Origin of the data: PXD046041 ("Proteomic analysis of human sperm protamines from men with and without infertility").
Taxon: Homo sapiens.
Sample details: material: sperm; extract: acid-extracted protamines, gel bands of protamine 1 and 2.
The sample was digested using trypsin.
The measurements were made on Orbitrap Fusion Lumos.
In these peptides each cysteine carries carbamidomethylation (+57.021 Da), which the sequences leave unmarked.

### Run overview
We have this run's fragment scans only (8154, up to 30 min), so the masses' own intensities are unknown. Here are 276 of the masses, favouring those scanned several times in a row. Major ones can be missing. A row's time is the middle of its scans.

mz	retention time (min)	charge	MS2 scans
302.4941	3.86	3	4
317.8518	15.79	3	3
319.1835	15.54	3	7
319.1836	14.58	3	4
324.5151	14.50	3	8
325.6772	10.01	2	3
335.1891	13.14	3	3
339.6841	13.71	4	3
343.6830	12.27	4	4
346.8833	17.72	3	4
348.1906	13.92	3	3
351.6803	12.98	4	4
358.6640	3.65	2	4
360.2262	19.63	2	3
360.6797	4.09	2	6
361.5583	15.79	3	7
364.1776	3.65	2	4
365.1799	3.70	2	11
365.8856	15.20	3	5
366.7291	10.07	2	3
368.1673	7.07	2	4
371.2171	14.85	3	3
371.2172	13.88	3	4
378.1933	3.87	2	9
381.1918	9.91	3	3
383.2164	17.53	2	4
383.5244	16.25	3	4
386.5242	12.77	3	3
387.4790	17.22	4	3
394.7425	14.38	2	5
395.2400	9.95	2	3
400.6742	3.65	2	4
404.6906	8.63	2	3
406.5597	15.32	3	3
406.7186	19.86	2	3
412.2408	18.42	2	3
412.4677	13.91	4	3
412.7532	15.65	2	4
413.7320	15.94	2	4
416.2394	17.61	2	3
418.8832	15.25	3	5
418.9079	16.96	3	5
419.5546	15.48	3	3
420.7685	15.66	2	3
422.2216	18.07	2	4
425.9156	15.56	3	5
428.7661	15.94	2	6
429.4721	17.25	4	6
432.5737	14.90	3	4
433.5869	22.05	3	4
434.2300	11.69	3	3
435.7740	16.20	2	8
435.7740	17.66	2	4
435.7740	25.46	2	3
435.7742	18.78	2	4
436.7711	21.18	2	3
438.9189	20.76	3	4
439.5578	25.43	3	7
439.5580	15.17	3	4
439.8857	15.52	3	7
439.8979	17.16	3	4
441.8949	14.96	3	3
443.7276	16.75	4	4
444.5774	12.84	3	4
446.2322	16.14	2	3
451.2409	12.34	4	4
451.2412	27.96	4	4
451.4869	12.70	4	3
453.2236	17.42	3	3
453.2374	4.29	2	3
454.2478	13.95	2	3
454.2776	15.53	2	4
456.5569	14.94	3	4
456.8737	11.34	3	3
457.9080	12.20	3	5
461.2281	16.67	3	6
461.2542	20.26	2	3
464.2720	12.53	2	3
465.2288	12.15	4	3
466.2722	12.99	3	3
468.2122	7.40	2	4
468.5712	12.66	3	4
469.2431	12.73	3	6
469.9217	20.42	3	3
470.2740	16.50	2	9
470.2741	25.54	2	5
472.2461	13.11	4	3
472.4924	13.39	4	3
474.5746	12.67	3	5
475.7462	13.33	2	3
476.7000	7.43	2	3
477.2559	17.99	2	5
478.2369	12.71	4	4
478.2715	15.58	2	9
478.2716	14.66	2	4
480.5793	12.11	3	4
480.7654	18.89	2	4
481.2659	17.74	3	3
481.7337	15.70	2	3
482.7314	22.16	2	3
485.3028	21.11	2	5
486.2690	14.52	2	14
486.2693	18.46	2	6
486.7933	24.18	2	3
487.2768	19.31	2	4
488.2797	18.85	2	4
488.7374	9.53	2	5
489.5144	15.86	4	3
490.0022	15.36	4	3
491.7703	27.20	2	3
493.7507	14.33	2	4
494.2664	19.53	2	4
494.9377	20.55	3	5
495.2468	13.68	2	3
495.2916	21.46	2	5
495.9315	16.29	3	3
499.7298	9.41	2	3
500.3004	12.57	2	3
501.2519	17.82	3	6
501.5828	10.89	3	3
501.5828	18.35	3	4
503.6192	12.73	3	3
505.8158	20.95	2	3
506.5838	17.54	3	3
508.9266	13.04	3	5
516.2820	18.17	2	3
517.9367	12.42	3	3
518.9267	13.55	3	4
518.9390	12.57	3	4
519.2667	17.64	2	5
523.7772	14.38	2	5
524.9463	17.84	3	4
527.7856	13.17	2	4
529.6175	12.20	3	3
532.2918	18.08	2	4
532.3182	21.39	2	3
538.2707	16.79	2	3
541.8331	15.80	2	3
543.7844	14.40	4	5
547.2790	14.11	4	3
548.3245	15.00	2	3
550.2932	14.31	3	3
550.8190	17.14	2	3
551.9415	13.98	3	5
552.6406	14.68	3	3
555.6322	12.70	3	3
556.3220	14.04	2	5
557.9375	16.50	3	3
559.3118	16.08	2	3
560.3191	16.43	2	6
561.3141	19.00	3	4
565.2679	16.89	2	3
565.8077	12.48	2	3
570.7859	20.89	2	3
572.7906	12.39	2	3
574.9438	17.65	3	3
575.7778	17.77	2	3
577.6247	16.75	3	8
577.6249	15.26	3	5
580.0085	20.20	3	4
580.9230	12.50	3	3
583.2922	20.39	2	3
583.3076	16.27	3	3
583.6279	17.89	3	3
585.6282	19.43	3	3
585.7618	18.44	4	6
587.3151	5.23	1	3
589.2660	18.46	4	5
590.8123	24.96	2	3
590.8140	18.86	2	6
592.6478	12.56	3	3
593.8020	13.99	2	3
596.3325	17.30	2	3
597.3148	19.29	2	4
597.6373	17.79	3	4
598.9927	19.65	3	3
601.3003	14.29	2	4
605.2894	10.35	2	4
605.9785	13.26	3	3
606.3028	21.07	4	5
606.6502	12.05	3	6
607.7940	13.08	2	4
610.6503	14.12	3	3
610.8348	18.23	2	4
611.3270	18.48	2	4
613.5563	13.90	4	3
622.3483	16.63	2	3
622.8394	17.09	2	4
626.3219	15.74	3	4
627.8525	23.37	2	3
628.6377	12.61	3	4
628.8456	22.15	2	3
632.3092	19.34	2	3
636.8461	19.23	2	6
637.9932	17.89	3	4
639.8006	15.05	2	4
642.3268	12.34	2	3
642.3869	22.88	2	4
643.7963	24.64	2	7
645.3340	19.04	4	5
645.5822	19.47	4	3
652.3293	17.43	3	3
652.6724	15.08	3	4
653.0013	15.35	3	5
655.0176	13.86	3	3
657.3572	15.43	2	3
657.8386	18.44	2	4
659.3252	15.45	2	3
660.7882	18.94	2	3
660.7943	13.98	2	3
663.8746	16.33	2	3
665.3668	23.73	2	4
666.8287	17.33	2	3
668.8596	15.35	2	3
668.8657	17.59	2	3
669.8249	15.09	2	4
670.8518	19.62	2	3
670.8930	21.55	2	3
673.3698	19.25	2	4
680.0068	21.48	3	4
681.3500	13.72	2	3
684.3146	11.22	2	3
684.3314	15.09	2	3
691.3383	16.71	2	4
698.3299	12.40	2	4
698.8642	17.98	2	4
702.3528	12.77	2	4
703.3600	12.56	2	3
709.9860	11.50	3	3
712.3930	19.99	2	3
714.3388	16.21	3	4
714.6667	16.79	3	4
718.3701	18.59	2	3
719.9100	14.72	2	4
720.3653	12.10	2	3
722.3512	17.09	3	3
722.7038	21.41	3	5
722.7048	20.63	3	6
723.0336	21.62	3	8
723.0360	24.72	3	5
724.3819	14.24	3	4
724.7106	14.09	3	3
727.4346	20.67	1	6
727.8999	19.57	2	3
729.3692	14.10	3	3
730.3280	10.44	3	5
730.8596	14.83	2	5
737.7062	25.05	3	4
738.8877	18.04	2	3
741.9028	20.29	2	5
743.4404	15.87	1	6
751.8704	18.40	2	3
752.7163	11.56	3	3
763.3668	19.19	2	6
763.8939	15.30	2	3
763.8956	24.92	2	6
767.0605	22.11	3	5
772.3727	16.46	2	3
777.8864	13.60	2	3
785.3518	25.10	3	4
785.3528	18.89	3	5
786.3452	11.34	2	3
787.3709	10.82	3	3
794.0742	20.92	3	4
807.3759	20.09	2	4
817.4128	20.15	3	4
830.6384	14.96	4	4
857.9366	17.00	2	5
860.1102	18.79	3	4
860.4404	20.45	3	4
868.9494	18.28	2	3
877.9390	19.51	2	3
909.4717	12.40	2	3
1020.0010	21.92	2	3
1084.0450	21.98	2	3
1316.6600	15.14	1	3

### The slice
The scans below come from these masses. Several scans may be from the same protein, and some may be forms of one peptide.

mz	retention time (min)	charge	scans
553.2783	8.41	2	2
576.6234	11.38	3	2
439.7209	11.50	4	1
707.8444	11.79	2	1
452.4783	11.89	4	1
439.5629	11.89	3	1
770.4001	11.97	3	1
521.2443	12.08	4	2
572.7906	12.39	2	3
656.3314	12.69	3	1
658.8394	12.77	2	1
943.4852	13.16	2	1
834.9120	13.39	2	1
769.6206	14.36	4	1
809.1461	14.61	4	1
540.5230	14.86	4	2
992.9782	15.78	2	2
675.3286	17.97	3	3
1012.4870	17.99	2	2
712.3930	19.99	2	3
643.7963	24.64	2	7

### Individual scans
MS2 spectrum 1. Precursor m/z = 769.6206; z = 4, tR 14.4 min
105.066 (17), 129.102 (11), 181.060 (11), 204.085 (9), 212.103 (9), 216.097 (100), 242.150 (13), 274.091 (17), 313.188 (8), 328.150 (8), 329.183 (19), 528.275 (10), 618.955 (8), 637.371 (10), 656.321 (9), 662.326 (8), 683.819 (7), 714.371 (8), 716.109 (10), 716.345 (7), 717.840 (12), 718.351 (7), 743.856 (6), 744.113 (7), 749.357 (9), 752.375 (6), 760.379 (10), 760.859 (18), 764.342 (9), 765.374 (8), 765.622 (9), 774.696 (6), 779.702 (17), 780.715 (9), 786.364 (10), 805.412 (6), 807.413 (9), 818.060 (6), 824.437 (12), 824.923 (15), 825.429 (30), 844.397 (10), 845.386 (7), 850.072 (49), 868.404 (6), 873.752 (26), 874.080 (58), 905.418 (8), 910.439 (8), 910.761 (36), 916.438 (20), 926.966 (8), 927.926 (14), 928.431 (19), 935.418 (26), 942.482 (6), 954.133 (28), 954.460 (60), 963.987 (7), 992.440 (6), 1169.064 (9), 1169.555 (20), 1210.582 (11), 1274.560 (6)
Fragment matches: 662.326 = y6, 749.357 = y7, 935.418 = y9, 717.840 = y14++, 786.364 = y15++, 927.926 = y17++, 618.955 = y17+++, 992.440 = y18++, 1169.064 = y21++, 779.702 = y21+++, 850.072 = y23+++, 873.752 = y24+++, 916.438 = y25+++, 954.133 = y26+++, 216.097 = b2, 329.183 = b3, 528.275 = b5, 765.374 = parent-NH3++++, 313.188 = int(IQA), 765.622 = parent-NH3++++ M+1, 874.080 = y24+++ M+1, 928.431 = y17++ M+1, 954.460 = y26+++ M+1
Likeliest peptide: SQIQAPNPKQEPWHGENAKGESGQSTNR
Est. probability: 90%
Competing matches: none found

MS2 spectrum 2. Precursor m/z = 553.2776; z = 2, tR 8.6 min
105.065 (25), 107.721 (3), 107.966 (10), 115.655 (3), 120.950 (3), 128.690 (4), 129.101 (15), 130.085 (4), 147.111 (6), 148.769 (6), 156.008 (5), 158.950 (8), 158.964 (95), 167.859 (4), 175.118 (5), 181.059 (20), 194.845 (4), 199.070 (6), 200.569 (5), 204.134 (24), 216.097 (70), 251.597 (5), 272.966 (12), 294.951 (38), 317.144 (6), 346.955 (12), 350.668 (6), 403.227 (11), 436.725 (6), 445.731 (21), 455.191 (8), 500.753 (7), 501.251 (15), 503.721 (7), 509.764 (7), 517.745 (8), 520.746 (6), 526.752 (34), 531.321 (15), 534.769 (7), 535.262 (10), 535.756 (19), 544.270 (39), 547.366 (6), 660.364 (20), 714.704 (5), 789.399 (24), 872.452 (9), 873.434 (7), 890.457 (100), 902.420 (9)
Fragment matches: 147.111 = y1, 204.134 = y2, 403.227 = y4, 531.321 = y5, 660.364 = y6, 789.399 = y7, 890.457 = y8, 445.731 = y8++, 509.764 = y9++, 216.097 = b2, 317.144 = b3, 902.420 = b8, 129.101 = y1-H2O, 130.085 = y1-NH3, 872.452 = y8-H2O, 873.434 = y8-NH3, 436.725 = y8-H2O++, 500.753 = y9-H2O++, 501.251 = y9-NH3++, 199.070 = b2-NH3, 544.270 = parent-H2O++
Likeliest peptide: SQTEEKAQGK
Est. probability: 99%
Competing matches: none found

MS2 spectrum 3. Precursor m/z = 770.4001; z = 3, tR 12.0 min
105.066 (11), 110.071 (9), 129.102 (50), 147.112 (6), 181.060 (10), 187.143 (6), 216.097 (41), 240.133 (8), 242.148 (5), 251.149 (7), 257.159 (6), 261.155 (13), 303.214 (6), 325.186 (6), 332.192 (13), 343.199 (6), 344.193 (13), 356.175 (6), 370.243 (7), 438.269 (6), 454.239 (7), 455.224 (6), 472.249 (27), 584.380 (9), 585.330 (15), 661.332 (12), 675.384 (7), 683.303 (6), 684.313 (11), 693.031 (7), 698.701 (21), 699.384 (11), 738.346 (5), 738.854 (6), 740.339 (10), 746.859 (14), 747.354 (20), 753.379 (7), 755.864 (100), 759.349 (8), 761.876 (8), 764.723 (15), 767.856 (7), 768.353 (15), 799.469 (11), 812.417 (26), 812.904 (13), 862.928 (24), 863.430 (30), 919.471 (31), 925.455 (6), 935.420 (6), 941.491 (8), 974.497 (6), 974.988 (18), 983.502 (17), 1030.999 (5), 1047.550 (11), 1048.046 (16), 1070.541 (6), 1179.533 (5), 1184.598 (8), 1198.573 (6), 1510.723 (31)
Fragment matches: 147.112 = y1, 261.155 = y2, 332.192 = y3, 675.384 = y6, 1198.573 = y10, 1510.723 = y13, 755.864 = y13++, 812.417 = y14++, 862.928 = y15++, 919.471 = y16++, 983.502 = y17++, 1047.550 = y18++, 698.701 = y18+++, 216.097 = b2, 344.193 = b3, 472.249 = b4, 585.330 = b5, 799.469 = b7, 925.455 = b16++, 129.102 = y1-H2O, 746.859 = y13-H2O++, 747.354 = y13-NH3++, 974.497 = y17-H2O++, 974.988 = y17-NH3++, 454.239 = b4-H2O, 455.224 = b4-NH3, 764.723 = parent-NH3+++, 242.148 = int(QI), 257.159 = int(QK), 325.186 = int(QIT-H2O), 343.199 = int(QIT), 370.243 = int(KQI), 110.071 = immonium H, 863.430 = y15++ M+1, 1048.046 = y18++ M+1
Likeliest peptide: SQKQITIPSQEQEHSQKANK
Est. probability: 99%
Competing matches: none found

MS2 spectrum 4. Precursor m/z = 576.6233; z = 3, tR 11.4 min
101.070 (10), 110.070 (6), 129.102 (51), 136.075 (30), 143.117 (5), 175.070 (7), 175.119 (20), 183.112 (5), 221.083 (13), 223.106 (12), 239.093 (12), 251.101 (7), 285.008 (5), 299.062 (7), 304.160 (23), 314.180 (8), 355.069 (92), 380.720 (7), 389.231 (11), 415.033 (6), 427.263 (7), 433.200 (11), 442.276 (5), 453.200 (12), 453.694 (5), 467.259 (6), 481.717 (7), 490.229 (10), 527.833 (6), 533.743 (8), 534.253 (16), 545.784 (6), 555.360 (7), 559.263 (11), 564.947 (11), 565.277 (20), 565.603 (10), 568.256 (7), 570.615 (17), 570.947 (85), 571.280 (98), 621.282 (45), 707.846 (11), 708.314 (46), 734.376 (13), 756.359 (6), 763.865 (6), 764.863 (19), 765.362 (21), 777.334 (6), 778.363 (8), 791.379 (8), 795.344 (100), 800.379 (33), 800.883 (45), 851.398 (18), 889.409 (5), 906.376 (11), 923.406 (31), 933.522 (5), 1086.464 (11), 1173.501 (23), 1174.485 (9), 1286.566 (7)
Fragment matches: 175.119 = y1, 304.160 = y2, 433.200 = y3, 534.253 = y4, 621.282 = y5, 708.314 = y6, 795.344 = y7, 923.406 = y8, 1086.464 = y9, 1173.501 = y10, 1286.566 = y11, 707.846 = y12++, 764.863 = y13++, 800.379 = y14++, 314.180 = b3, 442.276 = b4, 555.360 = b5, 933.522 = b8, 467.259 = b8++, 777.334 = y7-H2O, 906.376 = y8-NH3, 453.200 = y8-H2O++, 453.694 = y8-NH3++, 756.359 = y13-NH3++, 791.379 = y14-H2O++, 183.112 = b2-NH3, 545.784 = b10-NH3++, 570.615 = parent-H2O+++, 570.947 = parent-NH3+++, 175.070 = int(SS), 223.106 = int(SY-CO), 251.101 = int(SY), 427.263 = int(ANKI), 101.070 = immonium Q, 136.075 = immonium Y, 571.280 = parent-NH3+++ M+1, 765.362 = y13++ M+1, 800.883 = y14++ M+1
Likeliest peptide: KANKISYQSSSTEER
Est. probability: 99%
Competing matches: none found

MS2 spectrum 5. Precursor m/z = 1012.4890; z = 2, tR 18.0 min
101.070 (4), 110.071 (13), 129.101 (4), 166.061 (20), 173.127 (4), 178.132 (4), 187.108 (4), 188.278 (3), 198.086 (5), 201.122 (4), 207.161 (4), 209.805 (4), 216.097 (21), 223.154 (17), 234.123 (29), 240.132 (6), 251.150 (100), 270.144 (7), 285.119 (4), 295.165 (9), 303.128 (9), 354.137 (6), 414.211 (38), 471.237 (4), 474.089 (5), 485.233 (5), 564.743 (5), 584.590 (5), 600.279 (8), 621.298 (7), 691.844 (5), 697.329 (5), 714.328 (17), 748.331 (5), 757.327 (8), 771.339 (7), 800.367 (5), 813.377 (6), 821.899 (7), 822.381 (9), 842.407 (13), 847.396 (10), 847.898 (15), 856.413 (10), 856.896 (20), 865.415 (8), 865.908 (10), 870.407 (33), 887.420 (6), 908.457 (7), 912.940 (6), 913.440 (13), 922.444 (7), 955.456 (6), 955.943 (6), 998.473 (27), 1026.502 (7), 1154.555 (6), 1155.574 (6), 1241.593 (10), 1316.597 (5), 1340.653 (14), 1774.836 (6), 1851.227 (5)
Fragment matches: 295.165 = y2, 1026.502 = y9, 1154.555 = y10, 887.420 = y16++, 955.943 = y17++, 251.150 = b2, 414.211 = b3, 471.237 = b4, 600.279 = b5, 714.328 = b6, 771.339 = b7, 870.407 = b8, 998.473 = b9, 1241.593 = b11, 621.298 = b11++, 1340.653 = b12, 821.899 = b15++, 865.415 = b16++, 813.377 = b15-NH3++, 856.413 = b16-H2O++, 856.896 = b16-NH3++, 912.940 = b17-H2O++, 913.440 = b17-NH3++, 223.154 = a2, 173.127 = int(SI-CO), 187.108 = int(VS), 198.086 = int(SQ-H2O), 201.122 = int(SI), 216.097 = int(SQ), 285.119 = int(SQS-H2O), 303.128 = int(SQS), 101.070 = immonium Q, 110.071 = immonium H
Likeliest peptide: LHYGENGVQKDVSQSSIY
Est. probability: 99%
Competing matches: none found

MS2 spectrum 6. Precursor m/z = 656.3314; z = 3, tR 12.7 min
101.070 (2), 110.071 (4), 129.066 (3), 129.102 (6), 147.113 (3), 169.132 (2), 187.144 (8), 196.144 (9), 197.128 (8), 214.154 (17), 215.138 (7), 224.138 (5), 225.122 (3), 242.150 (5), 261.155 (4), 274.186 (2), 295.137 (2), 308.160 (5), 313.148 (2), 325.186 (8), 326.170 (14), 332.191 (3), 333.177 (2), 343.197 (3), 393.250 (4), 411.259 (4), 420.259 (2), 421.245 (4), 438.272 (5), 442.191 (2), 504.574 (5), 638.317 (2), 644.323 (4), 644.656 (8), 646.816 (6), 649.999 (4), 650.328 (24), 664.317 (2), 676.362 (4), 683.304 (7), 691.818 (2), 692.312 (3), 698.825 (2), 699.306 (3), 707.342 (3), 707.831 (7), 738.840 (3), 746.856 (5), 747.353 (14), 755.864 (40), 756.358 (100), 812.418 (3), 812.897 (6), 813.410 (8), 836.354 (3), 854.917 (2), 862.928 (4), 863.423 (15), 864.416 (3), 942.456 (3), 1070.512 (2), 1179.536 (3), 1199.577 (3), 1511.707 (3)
Compared with scan 3, the neutral mass is about 342.21 Da lighter. Shared peaks include scan 3's y1, y2 and y3.
Fragment matches: 147.113 = y1, 261.155 = y2, 332.191 = y3, 676.362 = y6, 942.456 = y8, 1070.512 = y9, 664.317 = y11++, 707.831 = y12++, 1511.707 = y13, 756.358 = y13++, 812.897 = y14++, 863.423 = y15++, 242.150 = b2, 343.197 = b3, 129.102 = y1-H2O, 698.825 = y12-H2O++, 747.353 = y13-H2O++, 854.917 = y15-NH3++, 224.138 = b2-H2O, 225.122 = b2-NH3, 325.186 = b3-H2O, 326.170 = b3-NH3, 438.272 = b4-H2O, 101.070 = a1, 214.154 = a2, 650.328 = parent-H2O+++, 187.144 = int(IT-CO), 197.128 = int(IT-H2O), 215.138 = int(IT), 295.137 = int(PSQ-H2O), 313.148 = int(PSQ), 442.191 = int(PSQE), 110.071 = immonium H
Likeliest peptide: QITIPSQEQEHSQ(deam)KANK
Est. probability: 80%
Competing matches: QITIPSQEQEHSQKAN(deam)K, 15%

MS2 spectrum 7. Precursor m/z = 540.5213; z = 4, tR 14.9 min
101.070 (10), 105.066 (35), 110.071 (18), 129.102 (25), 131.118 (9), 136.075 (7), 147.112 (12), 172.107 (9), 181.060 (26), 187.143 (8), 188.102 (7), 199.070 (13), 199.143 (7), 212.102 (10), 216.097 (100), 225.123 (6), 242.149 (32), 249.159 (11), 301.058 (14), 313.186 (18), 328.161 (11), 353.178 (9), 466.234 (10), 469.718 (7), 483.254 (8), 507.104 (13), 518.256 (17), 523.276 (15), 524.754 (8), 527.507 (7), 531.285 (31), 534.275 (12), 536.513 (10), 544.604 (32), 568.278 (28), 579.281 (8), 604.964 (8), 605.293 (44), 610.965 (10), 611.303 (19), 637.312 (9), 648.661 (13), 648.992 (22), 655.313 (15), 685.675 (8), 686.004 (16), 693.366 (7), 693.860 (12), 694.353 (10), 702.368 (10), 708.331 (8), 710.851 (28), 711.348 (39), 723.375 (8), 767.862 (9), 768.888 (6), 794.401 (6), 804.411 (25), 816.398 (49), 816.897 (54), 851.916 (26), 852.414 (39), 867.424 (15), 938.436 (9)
Against scan 1, this peptide measures about 916.40 Da lighter. Shared peaks include that scan's b2. Shifted by that mass, divided by the ion's charge: scan 1's y15++ to 328.161 (y6++ here), y21++ to 710.851 (y12++ here), y23+++ to 544.604 (y14+++ here), y24+++ to 568.278 (y15+++ here), y25+++ to 610.965 (y16+++ here).
Fragment matches: 147.112 = y1, 518.256 = y5, 655.313 = y6, 328.161 = y6++, 938.436 = y8, 710.851 = y12++, 767.862 = y13++, 816.398 = y14++, 544.604 = y14+++, 851.916 = y15++, 568.278 = y15+++, 610.965 = y16+++, 648.661 = y17+++, 216.097 = b2, 129.102 = y1-H2O, 199.070 = b2-NH3, 188.102 = a2, 313.186 = int(IQA), 483.254 = int(PKQE), 694.353 = int(PNPKQE), 101.070 = immonium Q, 110.071 = immonium H, 611.303 = y16+++ M+1, 648.992 = y17+++ M+1, 711.348 = y12++ M+1, 816.897 = y14++ M+1, 852.414 = y15++ M+1
Likeliest peptide: SQIQAPNPKQEPWHGENAK
Est. probability: 99%
Competing matches: none found

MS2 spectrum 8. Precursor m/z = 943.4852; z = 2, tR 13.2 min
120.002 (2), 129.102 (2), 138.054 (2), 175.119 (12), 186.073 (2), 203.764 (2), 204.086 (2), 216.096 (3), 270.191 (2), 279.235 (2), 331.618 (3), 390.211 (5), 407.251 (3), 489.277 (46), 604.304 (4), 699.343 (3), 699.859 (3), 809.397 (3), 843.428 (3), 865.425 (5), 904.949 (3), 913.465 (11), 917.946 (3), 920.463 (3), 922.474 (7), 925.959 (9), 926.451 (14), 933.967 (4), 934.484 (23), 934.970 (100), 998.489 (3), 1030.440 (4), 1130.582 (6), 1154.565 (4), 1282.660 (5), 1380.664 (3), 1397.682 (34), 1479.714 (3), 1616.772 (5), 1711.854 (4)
Fragment matches: 175.119 = y1, 390.211 = y3, 489.277 = y4, 604.304 = y5, 1130.582 = y10, 1479.714 = y13, 1616.772 = y14, 865.425 = y15++, 270.191 = b2, 407.251 = b3, 1154.565 = b10, 1282.660 = b11, 1397.682 = b12, 699.343 = b12++, 1711.854 = b15, 843.428 = y7-NH3, 1380.664 = b12-NH3, 934.484 = parent-H2O++, 934.970 = parent-NH3++, 216.096 = int(SQ)
Likeliest peptide: RLHYGENGVQKDVSQR
Est. probability: 99%
Competing matches: none found

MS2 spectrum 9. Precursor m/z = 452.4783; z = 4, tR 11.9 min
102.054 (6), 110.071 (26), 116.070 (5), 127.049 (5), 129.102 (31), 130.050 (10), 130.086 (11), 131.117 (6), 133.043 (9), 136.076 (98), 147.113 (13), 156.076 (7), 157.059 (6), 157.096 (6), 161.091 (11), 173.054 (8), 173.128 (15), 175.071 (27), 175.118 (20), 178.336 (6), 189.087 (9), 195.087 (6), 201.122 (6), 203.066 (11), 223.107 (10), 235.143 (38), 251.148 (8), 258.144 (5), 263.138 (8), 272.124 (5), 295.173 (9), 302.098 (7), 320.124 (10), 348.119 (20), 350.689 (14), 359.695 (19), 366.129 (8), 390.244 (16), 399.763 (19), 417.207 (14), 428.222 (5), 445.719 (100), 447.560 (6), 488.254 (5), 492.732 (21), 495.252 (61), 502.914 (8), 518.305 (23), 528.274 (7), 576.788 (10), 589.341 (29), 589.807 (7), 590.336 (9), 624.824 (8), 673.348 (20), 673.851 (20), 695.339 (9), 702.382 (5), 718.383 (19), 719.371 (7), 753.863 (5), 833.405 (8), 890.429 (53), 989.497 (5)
Fragment matches: 147.113 = y1, 428.222 = y4, 624.824 = y11++, 673.348 = y12++, 189.087 = b2, 129.102 = y1-H2O, 130.086 = y1-NH3, 161.091 = a2, 110.071 = immonium H, 133.043 = immonium C(cam), 673.851 = y12++ M+1
Likeliest peptide: TSLCPAHQDKLQHGSK
Est. probability: 85%
Competing matches: another sequence or form, 15%

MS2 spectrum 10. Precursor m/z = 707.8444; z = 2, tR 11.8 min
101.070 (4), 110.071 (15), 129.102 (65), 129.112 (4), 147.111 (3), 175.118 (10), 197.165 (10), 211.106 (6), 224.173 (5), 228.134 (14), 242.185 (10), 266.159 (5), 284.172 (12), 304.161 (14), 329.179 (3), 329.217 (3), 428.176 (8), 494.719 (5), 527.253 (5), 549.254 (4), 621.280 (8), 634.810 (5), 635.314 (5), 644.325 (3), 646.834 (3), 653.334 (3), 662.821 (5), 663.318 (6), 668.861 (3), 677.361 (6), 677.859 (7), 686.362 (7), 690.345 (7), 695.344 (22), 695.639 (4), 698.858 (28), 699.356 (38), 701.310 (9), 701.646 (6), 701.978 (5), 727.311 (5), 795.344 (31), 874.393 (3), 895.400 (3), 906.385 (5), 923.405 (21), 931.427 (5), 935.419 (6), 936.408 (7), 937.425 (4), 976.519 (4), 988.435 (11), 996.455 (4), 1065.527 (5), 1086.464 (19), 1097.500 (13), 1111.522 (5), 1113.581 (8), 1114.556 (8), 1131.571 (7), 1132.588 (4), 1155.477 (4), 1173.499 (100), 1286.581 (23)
Relative to scan 4, this peptide measures about 313.17 Da lighter. Recurring here: scan 4's y1, y2, y5, y7, y8, y9, y10 and y11. Moved by the same mass: scan 4's b5 to 242.185 (b2 here).
Fragment matches: 175.118 = y1, 304.161 = y2, 621.280 = y5, 795.344 = y7, 923.405 = y8, 1086.464 = y9, 1173.499 = y10, 1286.581 = y11, 242.185 = b2, 329.217 = b3, 1111.522 = b10, 1155.477 = y10-H2O, 224.173 = b2-H2O, 690.345 = b6-NH3, 101.070 = immonium Q, 129.112 = immonium R
Likeliest peptide: KISYQSSSTEER
Est. probability: 99%
Competing matches: none found

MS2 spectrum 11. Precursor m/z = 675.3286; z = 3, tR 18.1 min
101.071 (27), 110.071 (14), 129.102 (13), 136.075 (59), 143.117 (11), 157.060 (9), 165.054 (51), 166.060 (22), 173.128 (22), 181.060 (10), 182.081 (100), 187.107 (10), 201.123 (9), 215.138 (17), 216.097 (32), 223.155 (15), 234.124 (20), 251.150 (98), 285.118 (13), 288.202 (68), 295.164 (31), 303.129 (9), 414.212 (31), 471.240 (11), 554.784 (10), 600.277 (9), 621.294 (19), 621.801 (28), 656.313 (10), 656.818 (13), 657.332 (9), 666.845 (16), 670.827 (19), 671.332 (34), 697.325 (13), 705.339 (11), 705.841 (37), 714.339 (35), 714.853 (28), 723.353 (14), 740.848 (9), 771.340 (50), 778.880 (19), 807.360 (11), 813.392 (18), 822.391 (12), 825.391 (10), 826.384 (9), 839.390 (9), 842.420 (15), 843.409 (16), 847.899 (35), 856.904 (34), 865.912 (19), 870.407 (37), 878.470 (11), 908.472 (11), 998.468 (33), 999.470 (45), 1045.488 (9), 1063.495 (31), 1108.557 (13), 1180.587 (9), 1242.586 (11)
Same neutral mass as scan 5, at another charge and at about the same time. Shared peaks include that scan's b2, b3, b5, b7, b8, b9, b11++ and y2.
Fragment matches: 182.081 = y1, 295.164 = y2, 251.150 = b2, 414.212 = b3, 600.277 = b5, 771.340 = b7, 870.407 = b8, 998.468 = b9, 621.294 = b11++, 670.827 = b12++, 1108.557 = b10-H2O, 554.784 = b10-H2O++, 705.339 = b13-H2O++, 705.841 = b13-NH3++, 223.155 = a2, 173.128 = int(SI-CO), 187.107 = int(VS), 201.123 = int(SI), 216.097 = int(SQ), 285.118 = int(SQS-H2O), 303.129 = int(SQS), 101.071 = immonium Q, 110.071 = immonium H, 136.075 = immonium Y, 621.801 = b11++ M+1
Likeliest peptide: LHYGENGVQKDVSQSSIY
Est. probability: 99%
Competing matches: none found

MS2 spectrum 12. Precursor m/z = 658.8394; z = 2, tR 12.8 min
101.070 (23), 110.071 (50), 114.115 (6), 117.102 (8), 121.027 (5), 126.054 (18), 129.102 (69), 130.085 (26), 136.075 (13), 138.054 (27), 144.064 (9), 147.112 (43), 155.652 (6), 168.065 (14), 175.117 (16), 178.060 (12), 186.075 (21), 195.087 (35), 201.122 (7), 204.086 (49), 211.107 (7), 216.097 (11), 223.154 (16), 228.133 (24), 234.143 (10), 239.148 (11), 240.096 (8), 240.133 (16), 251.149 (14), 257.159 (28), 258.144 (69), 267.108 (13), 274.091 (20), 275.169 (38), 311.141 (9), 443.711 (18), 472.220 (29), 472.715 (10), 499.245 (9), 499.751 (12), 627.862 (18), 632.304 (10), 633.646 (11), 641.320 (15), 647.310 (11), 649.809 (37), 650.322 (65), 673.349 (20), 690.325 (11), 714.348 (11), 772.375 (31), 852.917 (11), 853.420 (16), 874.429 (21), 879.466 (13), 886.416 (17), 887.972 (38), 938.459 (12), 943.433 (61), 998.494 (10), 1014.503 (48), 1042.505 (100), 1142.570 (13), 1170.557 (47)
Fragment matches: 147.112 = y1, 275.169 = y2, 772.375 = b6, 886.416 = b7, 443.711 = b7++, 943.433 = b8, 472.220 = b8++, 1042.505 = b9, 1170.557 = b10, 129.102 = y1-H2O, 130.085 = y1-NH3, 257.159 = y2-H2O, 258.144 = y2-NH3, 714.348 = y7-NH3, 1142.570 = y10-H2O, 1014.503 = a9, 650.322 = parent-NH3++, 228.133 = int(VQ), 101.070 = immonium Q, 110.071 = immonium H, 136.075 = immonium Y
Likeliest peptide: RLH(ox)YGENGVQK
Est. probability: 60%
Competing matches: another sequence or form, 40%

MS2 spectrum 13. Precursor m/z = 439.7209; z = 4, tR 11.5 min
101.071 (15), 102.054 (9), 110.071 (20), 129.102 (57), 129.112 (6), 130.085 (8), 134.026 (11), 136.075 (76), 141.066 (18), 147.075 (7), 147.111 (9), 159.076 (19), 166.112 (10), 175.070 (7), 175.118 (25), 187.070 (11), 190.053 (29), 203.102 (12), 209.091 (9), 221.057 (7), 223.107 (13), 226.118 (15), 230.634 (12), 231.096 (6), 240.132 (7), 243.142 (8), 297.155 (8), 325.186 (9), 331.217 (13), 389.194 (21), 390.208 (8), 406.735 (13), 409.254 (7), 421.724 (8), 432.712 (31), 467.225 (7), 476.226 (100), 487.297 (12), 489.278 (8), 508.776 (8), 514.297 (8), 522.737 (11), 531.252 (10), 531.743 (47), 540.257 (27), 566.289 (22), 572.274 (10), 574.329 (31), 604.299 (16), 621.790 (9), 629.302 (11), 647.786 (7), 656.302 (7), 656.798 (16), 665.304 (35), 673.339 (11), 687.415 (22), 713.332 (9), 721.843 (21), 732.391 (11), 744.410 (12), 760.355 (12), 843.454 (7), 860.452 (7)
Fragment matches: 175.118 = y1, 331.217 = y2, 166.112 = y2++, 230.634 = y3++, 389.194 = y6++, 432.712 = y7++, 476.226 = y8++, 540.257 = y9++, 621.790 = y10++, 665.304 = y11++, 721.843 = y12++, 514.297 = b5, 713.332 = b13++, 572.274 = y4-NH3, 760.355 = y6-NH3, 467.225 = y8-H2O++, 531.252 = y9-H2O++, 531.743 = y9-NH3++, 656.302 = y11-H2O++, 656.798 = y11-NH3++, 297.155 = b3-NH3, 409.254 = b4-H2O, 147.075 = int(SS-CO), 175.070 = int(SS), 203.102 = int(TE-CO), 231.096 = int(TE), 243.142 = int(NK), 101.071 = immonium Q, 102.054 = immonium E, 129.112 = immonium R, 136.075 = immonium Y
Likeliest peptide: ANKISYQSSSTEERR
Est. probability: 99%
Competing matches: none found

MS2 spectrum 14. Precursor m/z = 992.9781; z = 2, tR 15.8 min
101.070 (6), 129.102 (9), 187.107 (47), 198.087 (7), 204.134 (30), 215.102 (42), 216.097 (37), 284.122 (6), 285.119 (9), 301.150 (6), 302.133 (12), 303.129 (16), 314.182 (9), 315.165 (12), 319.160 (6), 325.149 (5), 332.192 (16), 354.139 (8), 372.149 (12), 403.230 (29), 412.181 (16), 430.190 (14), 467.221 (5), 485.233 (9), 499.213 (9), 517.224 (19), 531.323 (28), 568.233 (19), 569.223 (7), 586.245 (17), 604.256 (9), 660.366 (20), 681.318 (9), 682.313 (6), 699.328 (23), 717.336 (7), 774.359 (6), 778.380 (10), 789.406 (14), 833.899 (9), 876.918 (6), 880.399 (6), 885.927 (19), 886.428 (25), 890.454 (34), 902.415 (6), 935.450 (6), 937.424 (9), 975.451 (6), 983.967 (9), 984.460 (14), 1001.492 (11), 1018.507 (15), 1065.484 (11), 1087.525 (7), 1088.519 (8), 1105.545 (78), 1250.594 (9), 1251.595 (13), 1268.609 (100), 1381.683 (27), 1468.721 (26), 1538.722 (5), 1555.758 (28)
Against scan 2, this peptide measures about 879.40 Da heavier. Shared peaks include scan 2's y2, y4, y5, y6, y7 and y8.
Fragment matches: 204.134 = y2, 332.192 = y3, 403.230 = y4, 531.323 = y5, 660.366 = y6, 789.406 = y7, 890.454 = y8, 1018.507 = y9, 1105.545 = y10, 1268.609 = y11, 1381.683 = y12, 1468.721 = y13, 1555.758 = y14, 778.380 = y14++, 885.927 = y16++, 935.450 = y17++, 215.102 = b2, 302.133 = b3, 430.190 = b4, 517.224 = b5, 604.256 = b6, 717.336 = b7, 880.399 = b8, 129.102 = y1-H2O, 314.182 = y3-H2O, 315.165 = y3-NH3, 1001.492 = y9-NH3, 1087.525 = y10-H2O, 1088.519 = y10-NH3, 1250.594 = y11-H2O, 1251.595 = y11-NH3, 1538.722 = y14-NH3, 833.899 = y15-NH3++, 876.918 = y16-H2O++, 284.122 = b3-H2O, 412.181 = b4-H2O, 499.213 = b5-H2O, 586.245 = b6-H2O, 699.328 = b7-H2O, 187.107 = a2, 983.967 = parent-H2O++, 984.460 = parent-NH3++, 198.087 = int(SQ-H2O), 216.097 = int(SQ), 285.119 = int(SQS-H2O), 303.129 = int(SQS), 101.070 = immonium Q, 886.428 = y16++ M+1
Likeliest peptide: DVSQSSIYSQTEEKAQGK
Est. probability: 99%
Competing matches: none found

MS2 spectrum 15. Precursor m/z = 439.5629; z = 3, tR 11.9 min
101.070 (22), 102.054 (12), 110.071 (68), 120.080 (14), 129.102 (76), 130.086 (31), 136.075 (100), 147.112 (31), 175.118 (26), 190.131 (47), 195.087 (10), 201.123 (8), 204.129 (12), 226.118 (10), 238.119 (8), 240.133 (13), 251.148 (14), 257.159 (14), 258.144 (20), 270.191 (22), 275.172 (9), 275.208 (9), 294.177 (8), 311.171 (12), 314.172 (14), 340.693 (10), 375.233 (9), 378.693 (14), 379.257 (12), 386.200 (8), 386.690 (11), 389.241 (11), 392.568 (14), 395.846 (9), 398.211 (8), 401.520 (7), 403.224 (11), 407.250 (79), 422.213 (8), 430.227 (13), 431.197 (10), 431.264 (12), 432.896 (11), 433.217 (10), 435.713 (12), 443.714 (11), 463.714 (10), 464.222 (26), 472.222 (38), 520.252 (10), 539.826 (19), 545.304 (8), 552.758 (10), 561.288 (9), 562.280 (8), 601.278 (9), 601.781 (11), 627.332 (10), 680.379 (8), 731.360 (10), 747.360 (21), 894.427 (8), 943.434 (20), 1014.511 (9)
Fragment matches: none made
Likeliest peptide: unknown

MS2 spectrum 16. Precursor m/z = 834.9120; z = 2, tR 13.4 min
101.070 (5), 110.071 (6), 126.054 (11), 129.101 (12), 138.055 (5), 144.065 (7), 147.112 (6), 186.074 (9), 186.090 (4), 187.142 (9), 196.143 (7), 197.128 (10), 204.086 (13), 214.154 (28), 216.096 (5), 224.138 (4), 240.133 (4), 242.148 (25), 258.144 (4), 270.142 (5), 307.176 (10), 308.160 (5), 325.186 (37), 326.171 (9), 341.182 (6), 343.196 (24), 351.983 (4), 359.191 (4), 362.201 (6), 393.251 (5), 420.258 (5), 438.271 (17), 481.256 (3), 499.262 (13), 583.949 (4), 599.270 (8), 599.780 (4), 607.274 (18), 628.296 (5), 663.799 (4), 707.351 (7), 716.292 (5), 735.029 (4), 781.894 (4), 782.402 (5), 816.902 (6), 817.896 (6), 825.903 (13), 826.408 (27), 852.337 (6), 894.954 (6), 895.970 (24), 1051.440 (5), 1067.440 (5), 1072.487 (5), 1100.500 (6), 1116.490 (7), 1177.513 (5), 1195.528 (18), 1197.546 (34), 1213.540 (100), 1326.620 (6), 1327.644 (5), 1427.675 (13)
Fragment matches: 147.112 = y1, 362.201 = y3, 499.262 = y4, 628.296 = y5, 1100.500 = y9, 1213.540 = y10, 607.274 = y10++, 1326.620 = y11, 1427.675 = y12, 242.148 = b2, 343.196 = b3, 129.101 = y1-H2O, 258.144 = y2-NH3, 481.256 = y4-H2O, 1195.528 = y10-H2O, 224.138 = b2-H2O, 325.186 = b3-H2O, 326.171 = b3-NH3, 438.271 = b4-H2O, 101.070 = a1, 214.154 = a2, 825.903 = parent-H2O++, 826.408 = parent-NH3++, 216.096 = int(SQ), 110.071 = immonium H
Likeliest peptide: QITIP(ox)SQEQEHSQK
Est. probability: 65%
Competing matches: another sequence or form, 35%

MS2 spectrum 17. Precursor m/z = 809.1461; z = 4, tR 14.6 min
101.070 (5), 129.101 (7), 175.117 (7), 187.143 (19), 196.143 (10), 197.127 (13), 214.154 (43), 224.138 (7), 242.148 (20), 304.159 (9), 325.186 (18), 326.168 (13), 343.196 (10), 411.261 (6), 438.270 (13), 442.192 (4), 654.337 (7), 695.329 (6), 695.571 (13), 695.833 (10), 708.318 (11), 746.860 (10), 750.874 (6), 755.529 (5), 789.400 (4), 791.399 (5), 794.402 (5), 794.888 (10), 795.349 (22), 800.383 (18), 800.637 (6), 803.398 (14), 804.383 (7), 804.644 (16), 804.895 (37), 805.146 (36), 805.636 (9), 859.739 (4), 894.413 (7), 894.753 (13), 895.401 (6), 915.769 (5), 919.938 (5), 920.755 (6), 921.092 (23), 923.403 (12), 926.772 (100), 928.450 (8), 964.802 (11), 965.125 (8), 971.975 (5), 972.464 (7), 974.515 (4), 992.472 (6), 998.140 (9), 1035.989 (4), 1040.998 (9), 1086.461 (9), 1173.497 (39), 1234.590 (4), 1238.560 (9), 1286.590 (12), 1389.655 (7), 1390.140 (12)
Compared with scan 4, the neutral mass is about 1505.71 Da heavier. The peaks in common include that scan's y2, y6, y7, y8, y9, y10, y11 and y14++.
Fragment matches: 175.117 = y1, 304.159 = y2, 708.318 = y6, 795.349 = y7, 923.403 = y8, 1086.461 = y9, 1173.497 = y10, 1286.590 = y11, 800.383 = y14++, 928.450 = y16++, 971.975 = y17++, 894.413 = y23+++, 1389.655 = y24++, 926.772 = y24+++, 998.140 = y26+++, 242.148 = b2, 343.196 = b3, 974.515 = b17++, 919.938 = y16-NH3++, 224.138 = b2-H2O, 325.186 = b3-H2O, 326.168 = b3-NH3, 438.270 = b4-H2O, 101.070 = a1, 214.154 = a2, 804.644 = parent-H2O++++, 804.895 = parent-NH3++++, 442.192 = int(PSQE), 805.146 = parent-NH3++++ M+1, 894.753 = y23+++ M+1
Likeliest peptide: QITIPSQEQEHSQKANKISYQSSSTEER
Est. probability: 99%
Competing matches: none found

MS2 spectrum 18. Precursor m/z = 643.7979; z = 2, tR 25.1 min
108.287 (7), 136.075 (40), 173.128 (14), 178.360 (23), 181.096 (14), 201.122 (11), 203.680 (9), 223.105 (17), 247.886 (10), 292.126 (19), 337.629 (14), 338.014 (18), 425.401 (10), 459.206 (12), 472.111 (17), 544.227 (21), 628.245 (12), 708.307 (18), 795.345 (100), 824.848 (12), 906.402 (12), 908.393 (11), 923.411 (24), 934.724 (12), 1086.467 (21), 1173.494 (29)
Compared with scan 10, the neutral mass is about 128.09 Da lighter. The peaks in common include that scan's y7, y8, y9 and y10. Shifted by that mass: scan 10's b3 to 201.122 (b2 here).
Fragment matches: 708.307 = y6, 795.345 = y7, 923.411 = y8, 1086.467 = y9, 1173.494 = y10, 201.122 = b2, 173.128 = a2, 292.126 = int(YQ), 136.075 = immonium Y
Likeliest peptide: ISYQSSSTEER
Est. probability: 99%
Competing matches: none found

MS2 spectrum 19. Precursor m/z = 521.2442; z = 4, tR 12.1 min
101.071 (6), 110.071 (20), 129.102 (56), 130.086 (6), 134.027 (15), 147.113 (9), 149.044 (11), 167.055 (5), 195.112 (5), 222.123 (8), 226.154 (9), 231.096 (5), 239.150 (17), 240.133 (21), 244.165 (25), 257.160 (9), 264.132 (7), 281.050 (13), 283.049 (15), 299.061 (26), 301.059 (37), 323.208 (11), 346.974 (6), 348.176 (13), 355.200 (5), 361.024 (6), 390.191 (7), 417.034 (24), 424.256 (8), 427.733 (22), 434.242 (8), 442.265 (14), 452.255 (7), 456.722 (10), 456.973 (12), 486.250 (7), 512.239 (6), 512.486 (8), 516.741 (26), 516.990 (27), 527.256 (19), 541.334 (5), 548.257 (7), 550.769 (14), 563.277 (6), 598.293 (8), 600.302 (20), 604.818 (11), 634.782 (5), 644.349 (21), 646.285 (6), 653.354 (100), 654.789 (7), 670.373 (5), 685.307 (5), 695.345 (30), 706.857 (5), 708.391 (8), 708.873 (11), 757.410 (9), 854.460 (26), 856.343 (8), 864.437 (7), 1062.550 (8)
Fragment matches: 147.113 = y1, 527.256 = y4, 264.132 = y4++, 598.293 = y5, 695.345 = y6, 348.176 = y6++, 456.722 = y16++++, 129.102 = y1-H2O, 130.086 = y1-NH3, 634.782 = y11-NH3++, 685.307 = b12-H2O++, 231.096 = a2, 516.741 = parent-H2O++++, 516.990 = parent-NH3++++, 101.071 = immonium Q, 110.071 = immonium H, 456.973 = y16++++ M+1
Likeliest peptide: EEHSSKVQ(deam)TSLCPAHQDK
Est. probability: 75%
Competing matches: another sequence or form, 25%

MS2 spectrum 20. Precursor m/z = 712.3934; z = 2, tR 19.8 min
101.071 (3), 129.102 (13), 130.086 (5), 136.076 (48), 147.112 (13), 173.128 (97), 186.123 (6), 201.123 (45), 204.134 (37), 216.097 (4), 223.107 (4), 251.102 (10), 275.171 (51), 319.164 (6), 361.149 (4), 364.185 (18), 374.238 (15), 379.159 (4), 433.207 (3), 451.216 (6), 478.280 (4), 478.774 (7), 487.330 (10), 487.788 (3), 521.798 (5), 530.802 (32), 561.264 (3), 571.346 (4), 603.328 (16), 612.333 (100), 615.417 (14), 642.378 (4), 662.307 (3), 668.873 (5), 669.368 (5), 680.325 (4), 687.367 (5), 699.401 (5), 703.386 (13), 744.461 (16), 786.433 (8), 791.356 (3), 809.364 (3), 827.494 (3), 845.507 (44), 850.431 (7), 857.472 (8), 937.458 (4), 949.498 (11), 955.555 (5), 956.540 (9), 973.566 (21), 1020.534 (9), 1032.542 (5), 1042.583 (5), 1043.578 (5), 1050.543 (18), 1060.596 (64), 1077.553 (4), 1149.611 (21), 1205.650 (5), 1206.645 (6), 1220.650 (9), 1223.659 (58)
Fragment matches: 147.112 = y1, 204.134 = y2, 275.171 = y3, 374.238 = y4, 615.417 = y6, 744.461 = y7, 845.507 = y8, 973.566 = y9, 1060.596 = y10, 530.802 = y10++, 1223.659 = y11, 612.333 = y11++, 668.873 = y12++, 201.123 = b2, 364.185 = b3, 451.216 = b4, 680.325 = b6, 809.364 = b7, 937.458 = b8, 1050.543 = b9, 1149.611 = b10, 1220.650 = b11, 129.102 = y1-H2O, 130.086 = y1-NH3, 186.123 = y2-H2O, 827.494 = y8-H2O, 955.555 = y9-H2O, 956.540 = y9-NH3, 478.280 = y9-H2O++, 478.774 = y9-NH3++, 1042.583 = y10-H2O, 1043.578 = y10-NH3, 521.798 = y10-H2O++, 1205.650 = y11-H2O, 603.328 = y11-H2O++, 433.207 = b4-H2O, 561.264 = b5-H2O, 662.307 = b6-H2O, 791.356 = b7-H2O, 1032.542 = b9-H2O, 173.128 = a2, 703.386 = parent-H2O++, 216.097 = int(SQ), 223.107 = int(YS-CO), 251.102 = int(YS), 361.149 = int(YSQ-H2O), 379.159 = int(YSQ), 101.071 = immonium Q, 136.076 = immonium Y, 1206.645 = y11-H2O M+1
Likeliest peptide: SIYSQTEKLVAGK
Est. probability: 99%
Competing matches: none found

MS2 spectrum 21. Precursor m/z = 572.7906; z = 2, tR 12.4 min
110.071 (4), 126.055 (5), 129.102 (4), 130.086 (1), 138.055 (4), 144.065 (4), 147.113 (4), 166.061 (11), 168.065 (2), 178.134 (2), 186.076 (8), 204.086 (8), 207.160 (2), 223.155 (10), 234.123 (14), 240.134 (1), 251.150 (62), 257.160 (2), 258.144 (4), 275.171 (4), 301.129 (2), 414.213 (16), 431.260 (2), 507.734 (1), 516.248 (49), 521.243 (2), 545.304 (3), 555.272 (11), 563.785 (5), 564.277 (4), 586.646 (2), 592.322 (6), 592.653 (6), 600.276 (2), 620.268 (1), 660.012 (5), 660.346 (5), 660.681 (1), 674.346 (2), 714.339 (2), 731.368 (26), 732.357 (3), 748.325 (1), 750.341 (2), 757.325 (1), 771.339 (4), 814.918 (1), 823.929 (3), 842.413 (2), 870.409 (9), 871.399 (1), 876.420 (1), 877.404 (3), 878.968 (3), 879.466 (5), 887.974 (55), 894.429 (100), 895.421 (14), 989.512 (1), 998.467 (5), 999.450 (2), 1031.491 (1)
Against scan 5, the neutral mass is about 879.40 Da lighter. Recurring here: that scan's b2, b3, b5, b7, b8 and b9. Shifted by that mass, divided by the ion's charge: that scan's y17++ to 516.248 (y9++ here).
Fragment matches: 147.113 = y1, 275.171 = y2, 431.260 = y4, 545.304 = y5, 674.346 = y6, 731.368 = y7, 894.429 = y8, 1031.491 = y9, 516.248 = y9++, 251.150 = b2, 414.213 = b3, 600.276 = b5, 771.339 = b7, 870.409 = b8, 998.467 = b9, 129.102 = y1-H2O, 130.086 = y1-NH3, 257.160 = y2-H2O, 258.144 = y2-NH3, 714.339 = y7-NH3, 876.420 = y8-H2O, 877.404 = y8-NH3, 507.734 = y9-NH3++, 223.155 = a2, 842.413 = a8, 563.785 = parent-H2O++, 564.277 = parent-NH3++, 301.129 = int(HY), 110.071 = immonium H
Likeliest peptide: LHYGENGVQK
Est. probability: 99%
Competing matches: none found

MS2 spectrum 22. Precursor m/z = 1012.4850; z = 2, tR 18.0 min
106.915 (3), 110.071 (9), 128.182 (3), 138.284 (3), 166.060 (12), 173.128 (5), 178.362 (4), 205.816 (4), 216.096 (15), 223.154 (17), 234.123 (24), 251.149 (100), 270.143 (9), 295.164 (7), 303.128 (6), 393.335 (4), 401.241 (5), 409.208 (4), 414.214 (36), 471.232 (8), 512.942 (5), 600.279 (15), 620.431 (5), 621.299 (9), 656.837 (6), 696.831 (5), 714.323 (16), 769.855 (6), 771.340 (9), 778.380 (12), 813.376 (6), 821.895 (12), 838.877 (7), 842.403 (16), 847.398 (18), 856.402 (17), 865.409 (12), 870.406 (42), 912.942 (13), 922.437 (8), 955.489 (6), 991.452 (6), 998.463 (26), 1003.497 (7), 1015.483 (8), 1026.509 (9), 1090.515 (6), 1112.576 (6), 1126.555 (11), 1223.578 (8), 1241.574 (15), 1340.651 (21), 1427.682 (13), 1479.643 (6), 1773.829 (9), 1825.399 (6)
The same precursor as scan 5 and at about the same time. The peaks in common include that scan's b9, b11, b11++, b12, b15++, b16++, y2 and y9.
Fragment matches: 295.164 = y2, 1026.509 = y9, 1773.829 = y16, 251.149 = b2, 414.214 = b3, 471.232 = b4, 600.279 = b5, 714.323 = b6, 771.340 = b7, 870.406 = b8, 998.463 = b9, 1126.555 = b10, 1241.574 = b11, 621.299 = b11++, 1340.651 = b12, 1427.682 = b13, 778.380 = b14++, 821.895 = b15++, 865.409 = b16++, 1223.578 = b11-H2O, 769.855 = b14-NH3++, 813.376 = b15-NH3++, 856.402 = b16-H2O++, 912.942 = b17-H2O++, 223.154 = a2, 1003.497 = parent-H2O++, 216.096 = int(SQ), 303.128 = int(SQS), 110.071 = immonium H
Likeliest peptide: LHYGENGVQKDVSQSSIY
Est. probability: 99%
Competing matches: none found

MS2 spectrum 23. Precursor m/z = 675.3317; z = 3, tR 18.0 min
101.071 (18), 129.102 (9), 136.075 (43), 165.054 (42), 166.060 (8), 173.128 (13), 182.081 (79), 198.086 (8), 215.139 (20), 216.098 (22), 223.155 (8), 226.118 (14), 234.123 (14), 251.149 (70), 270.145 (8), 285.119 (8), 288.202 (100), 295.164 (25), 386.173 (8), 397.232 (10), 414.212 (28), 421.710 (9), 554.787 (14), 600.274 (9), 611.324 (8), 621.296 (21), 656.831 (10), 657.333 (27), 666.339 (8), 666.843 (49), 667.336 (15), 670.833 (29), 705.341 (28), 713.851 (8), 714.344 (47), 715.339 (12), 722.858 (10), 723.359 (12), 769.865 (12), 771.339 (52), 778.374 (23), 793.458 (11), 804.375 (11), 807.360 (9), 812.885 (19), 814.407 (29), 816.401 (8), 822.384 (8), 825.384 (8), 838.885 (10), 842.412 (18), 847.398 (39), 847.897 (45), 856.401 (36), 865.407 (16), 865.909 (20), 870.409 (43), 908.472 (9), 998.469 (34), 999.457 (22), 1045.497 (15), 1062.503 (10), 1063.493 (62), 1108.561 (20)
The same precursor as scan 11 and at about the same time. Recurring here: that scan's b5, b7, b8, b9, b11++, b12++, y1 and y2.
Fragment matches: 182.081 = y1, 295.164 = y2, 251.149 = b2, 414.212 = b3, 600.274 = b5, 771.339 = b7, 386.173 = b7++, 870.409 = b8, 998.469 = b9, 621.296 = b11++, 670.833 = b12++, 714.344 = b13++, 778.374 = b14++, 865.407 = b16++, 705.341 = b13-H2O++, 769.865 = b14-NH3++, 812.885 = b15-H2O++, 856.401 = b16-H2O++, 223.155 = a2, 842.412 = a8, 198.086 = int(SQ-H2O), 216.098 = int(SQ), 101.071 = immonium Q, 136.075 = immonium Y, 865.909 = b16++ M+1
Likeliest peptide: LHYGENGVQKDVSQSSIY
Est. probability: 99%
Competing matches: none found

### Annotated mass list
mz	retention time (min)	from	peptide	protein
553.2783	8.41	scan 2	SQTEEKAQGK	SEMG1
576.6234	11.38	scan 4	KANKISYQSSSTEER	SEMG1
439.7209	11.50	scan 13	ANKISYQSSSTEERR	SEMG1
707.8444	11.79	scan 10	KISYQSSSTEER	SEMG1 (or a close relative)
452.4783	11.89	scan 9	TSLCPAHQDKLQHGSK	SEMG1
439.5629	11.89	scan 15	unassigned	-
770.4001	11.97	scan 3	SQKQITIPSQEQEHSQKANK	SEMG1
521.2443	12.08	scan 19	EEHSSKVQ(deam)TSLCPAHQDK (uncertain)	SEMG1, if the peptide is right
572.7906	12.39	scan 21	LHYGENGVQK	SEMG1
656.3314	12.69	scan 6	QITIPSQEQEHSQ(deam)KANK (site uncertain)	SEMG1
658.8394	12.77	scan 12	RLH(ox)YGENGVQK (uncertain)	SEMG1, if the peptide is right
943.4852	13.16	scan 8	RLHYGENGVQKDVSQR	SEMG1
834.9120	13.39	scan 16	QITIP(ox)SQEQEHSQK (uncertain)	SEMG1, if the peptide is right
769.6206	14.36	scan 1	SQIQAPNPKQEPWHGENAKGESGQSTNR	SEMG1
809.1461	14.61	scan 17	QITIPSQEQEHSQKANKISYQSSSTEER	SEMG1
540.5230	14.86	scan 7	SQIQAPNPKQEPWHGENAK	SEMG1
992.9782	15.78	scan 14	DVSQSSIYSQTEEKAQGK	SEMG1
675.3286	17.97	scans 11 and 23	LHYGENGVQKDVSQSSIY	SEMG1
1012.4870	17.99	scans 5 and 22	LHYGENGVQKDVSQSSIY	SEMG1
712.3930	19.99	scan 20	SIYSQTEKLVAGK	SEMG1
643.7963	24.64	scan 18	ISYQSSSTEER	SEMG1 (or a close relative)

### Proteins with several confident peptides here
- Scans 1, 2, 3, 4, 5, 6, 7, 8, 9, 10, 11, 13, 14, 17, 18, 20, 21, 22 and 23: 16 peptides of Semenogelin-1 (SEMG1, P04279). These scans cover residues 236-251 and 282-413 of its 462 residues. 2 of the peptides could also come from a close relative. Scans 12, 16 and 19 may belong here too.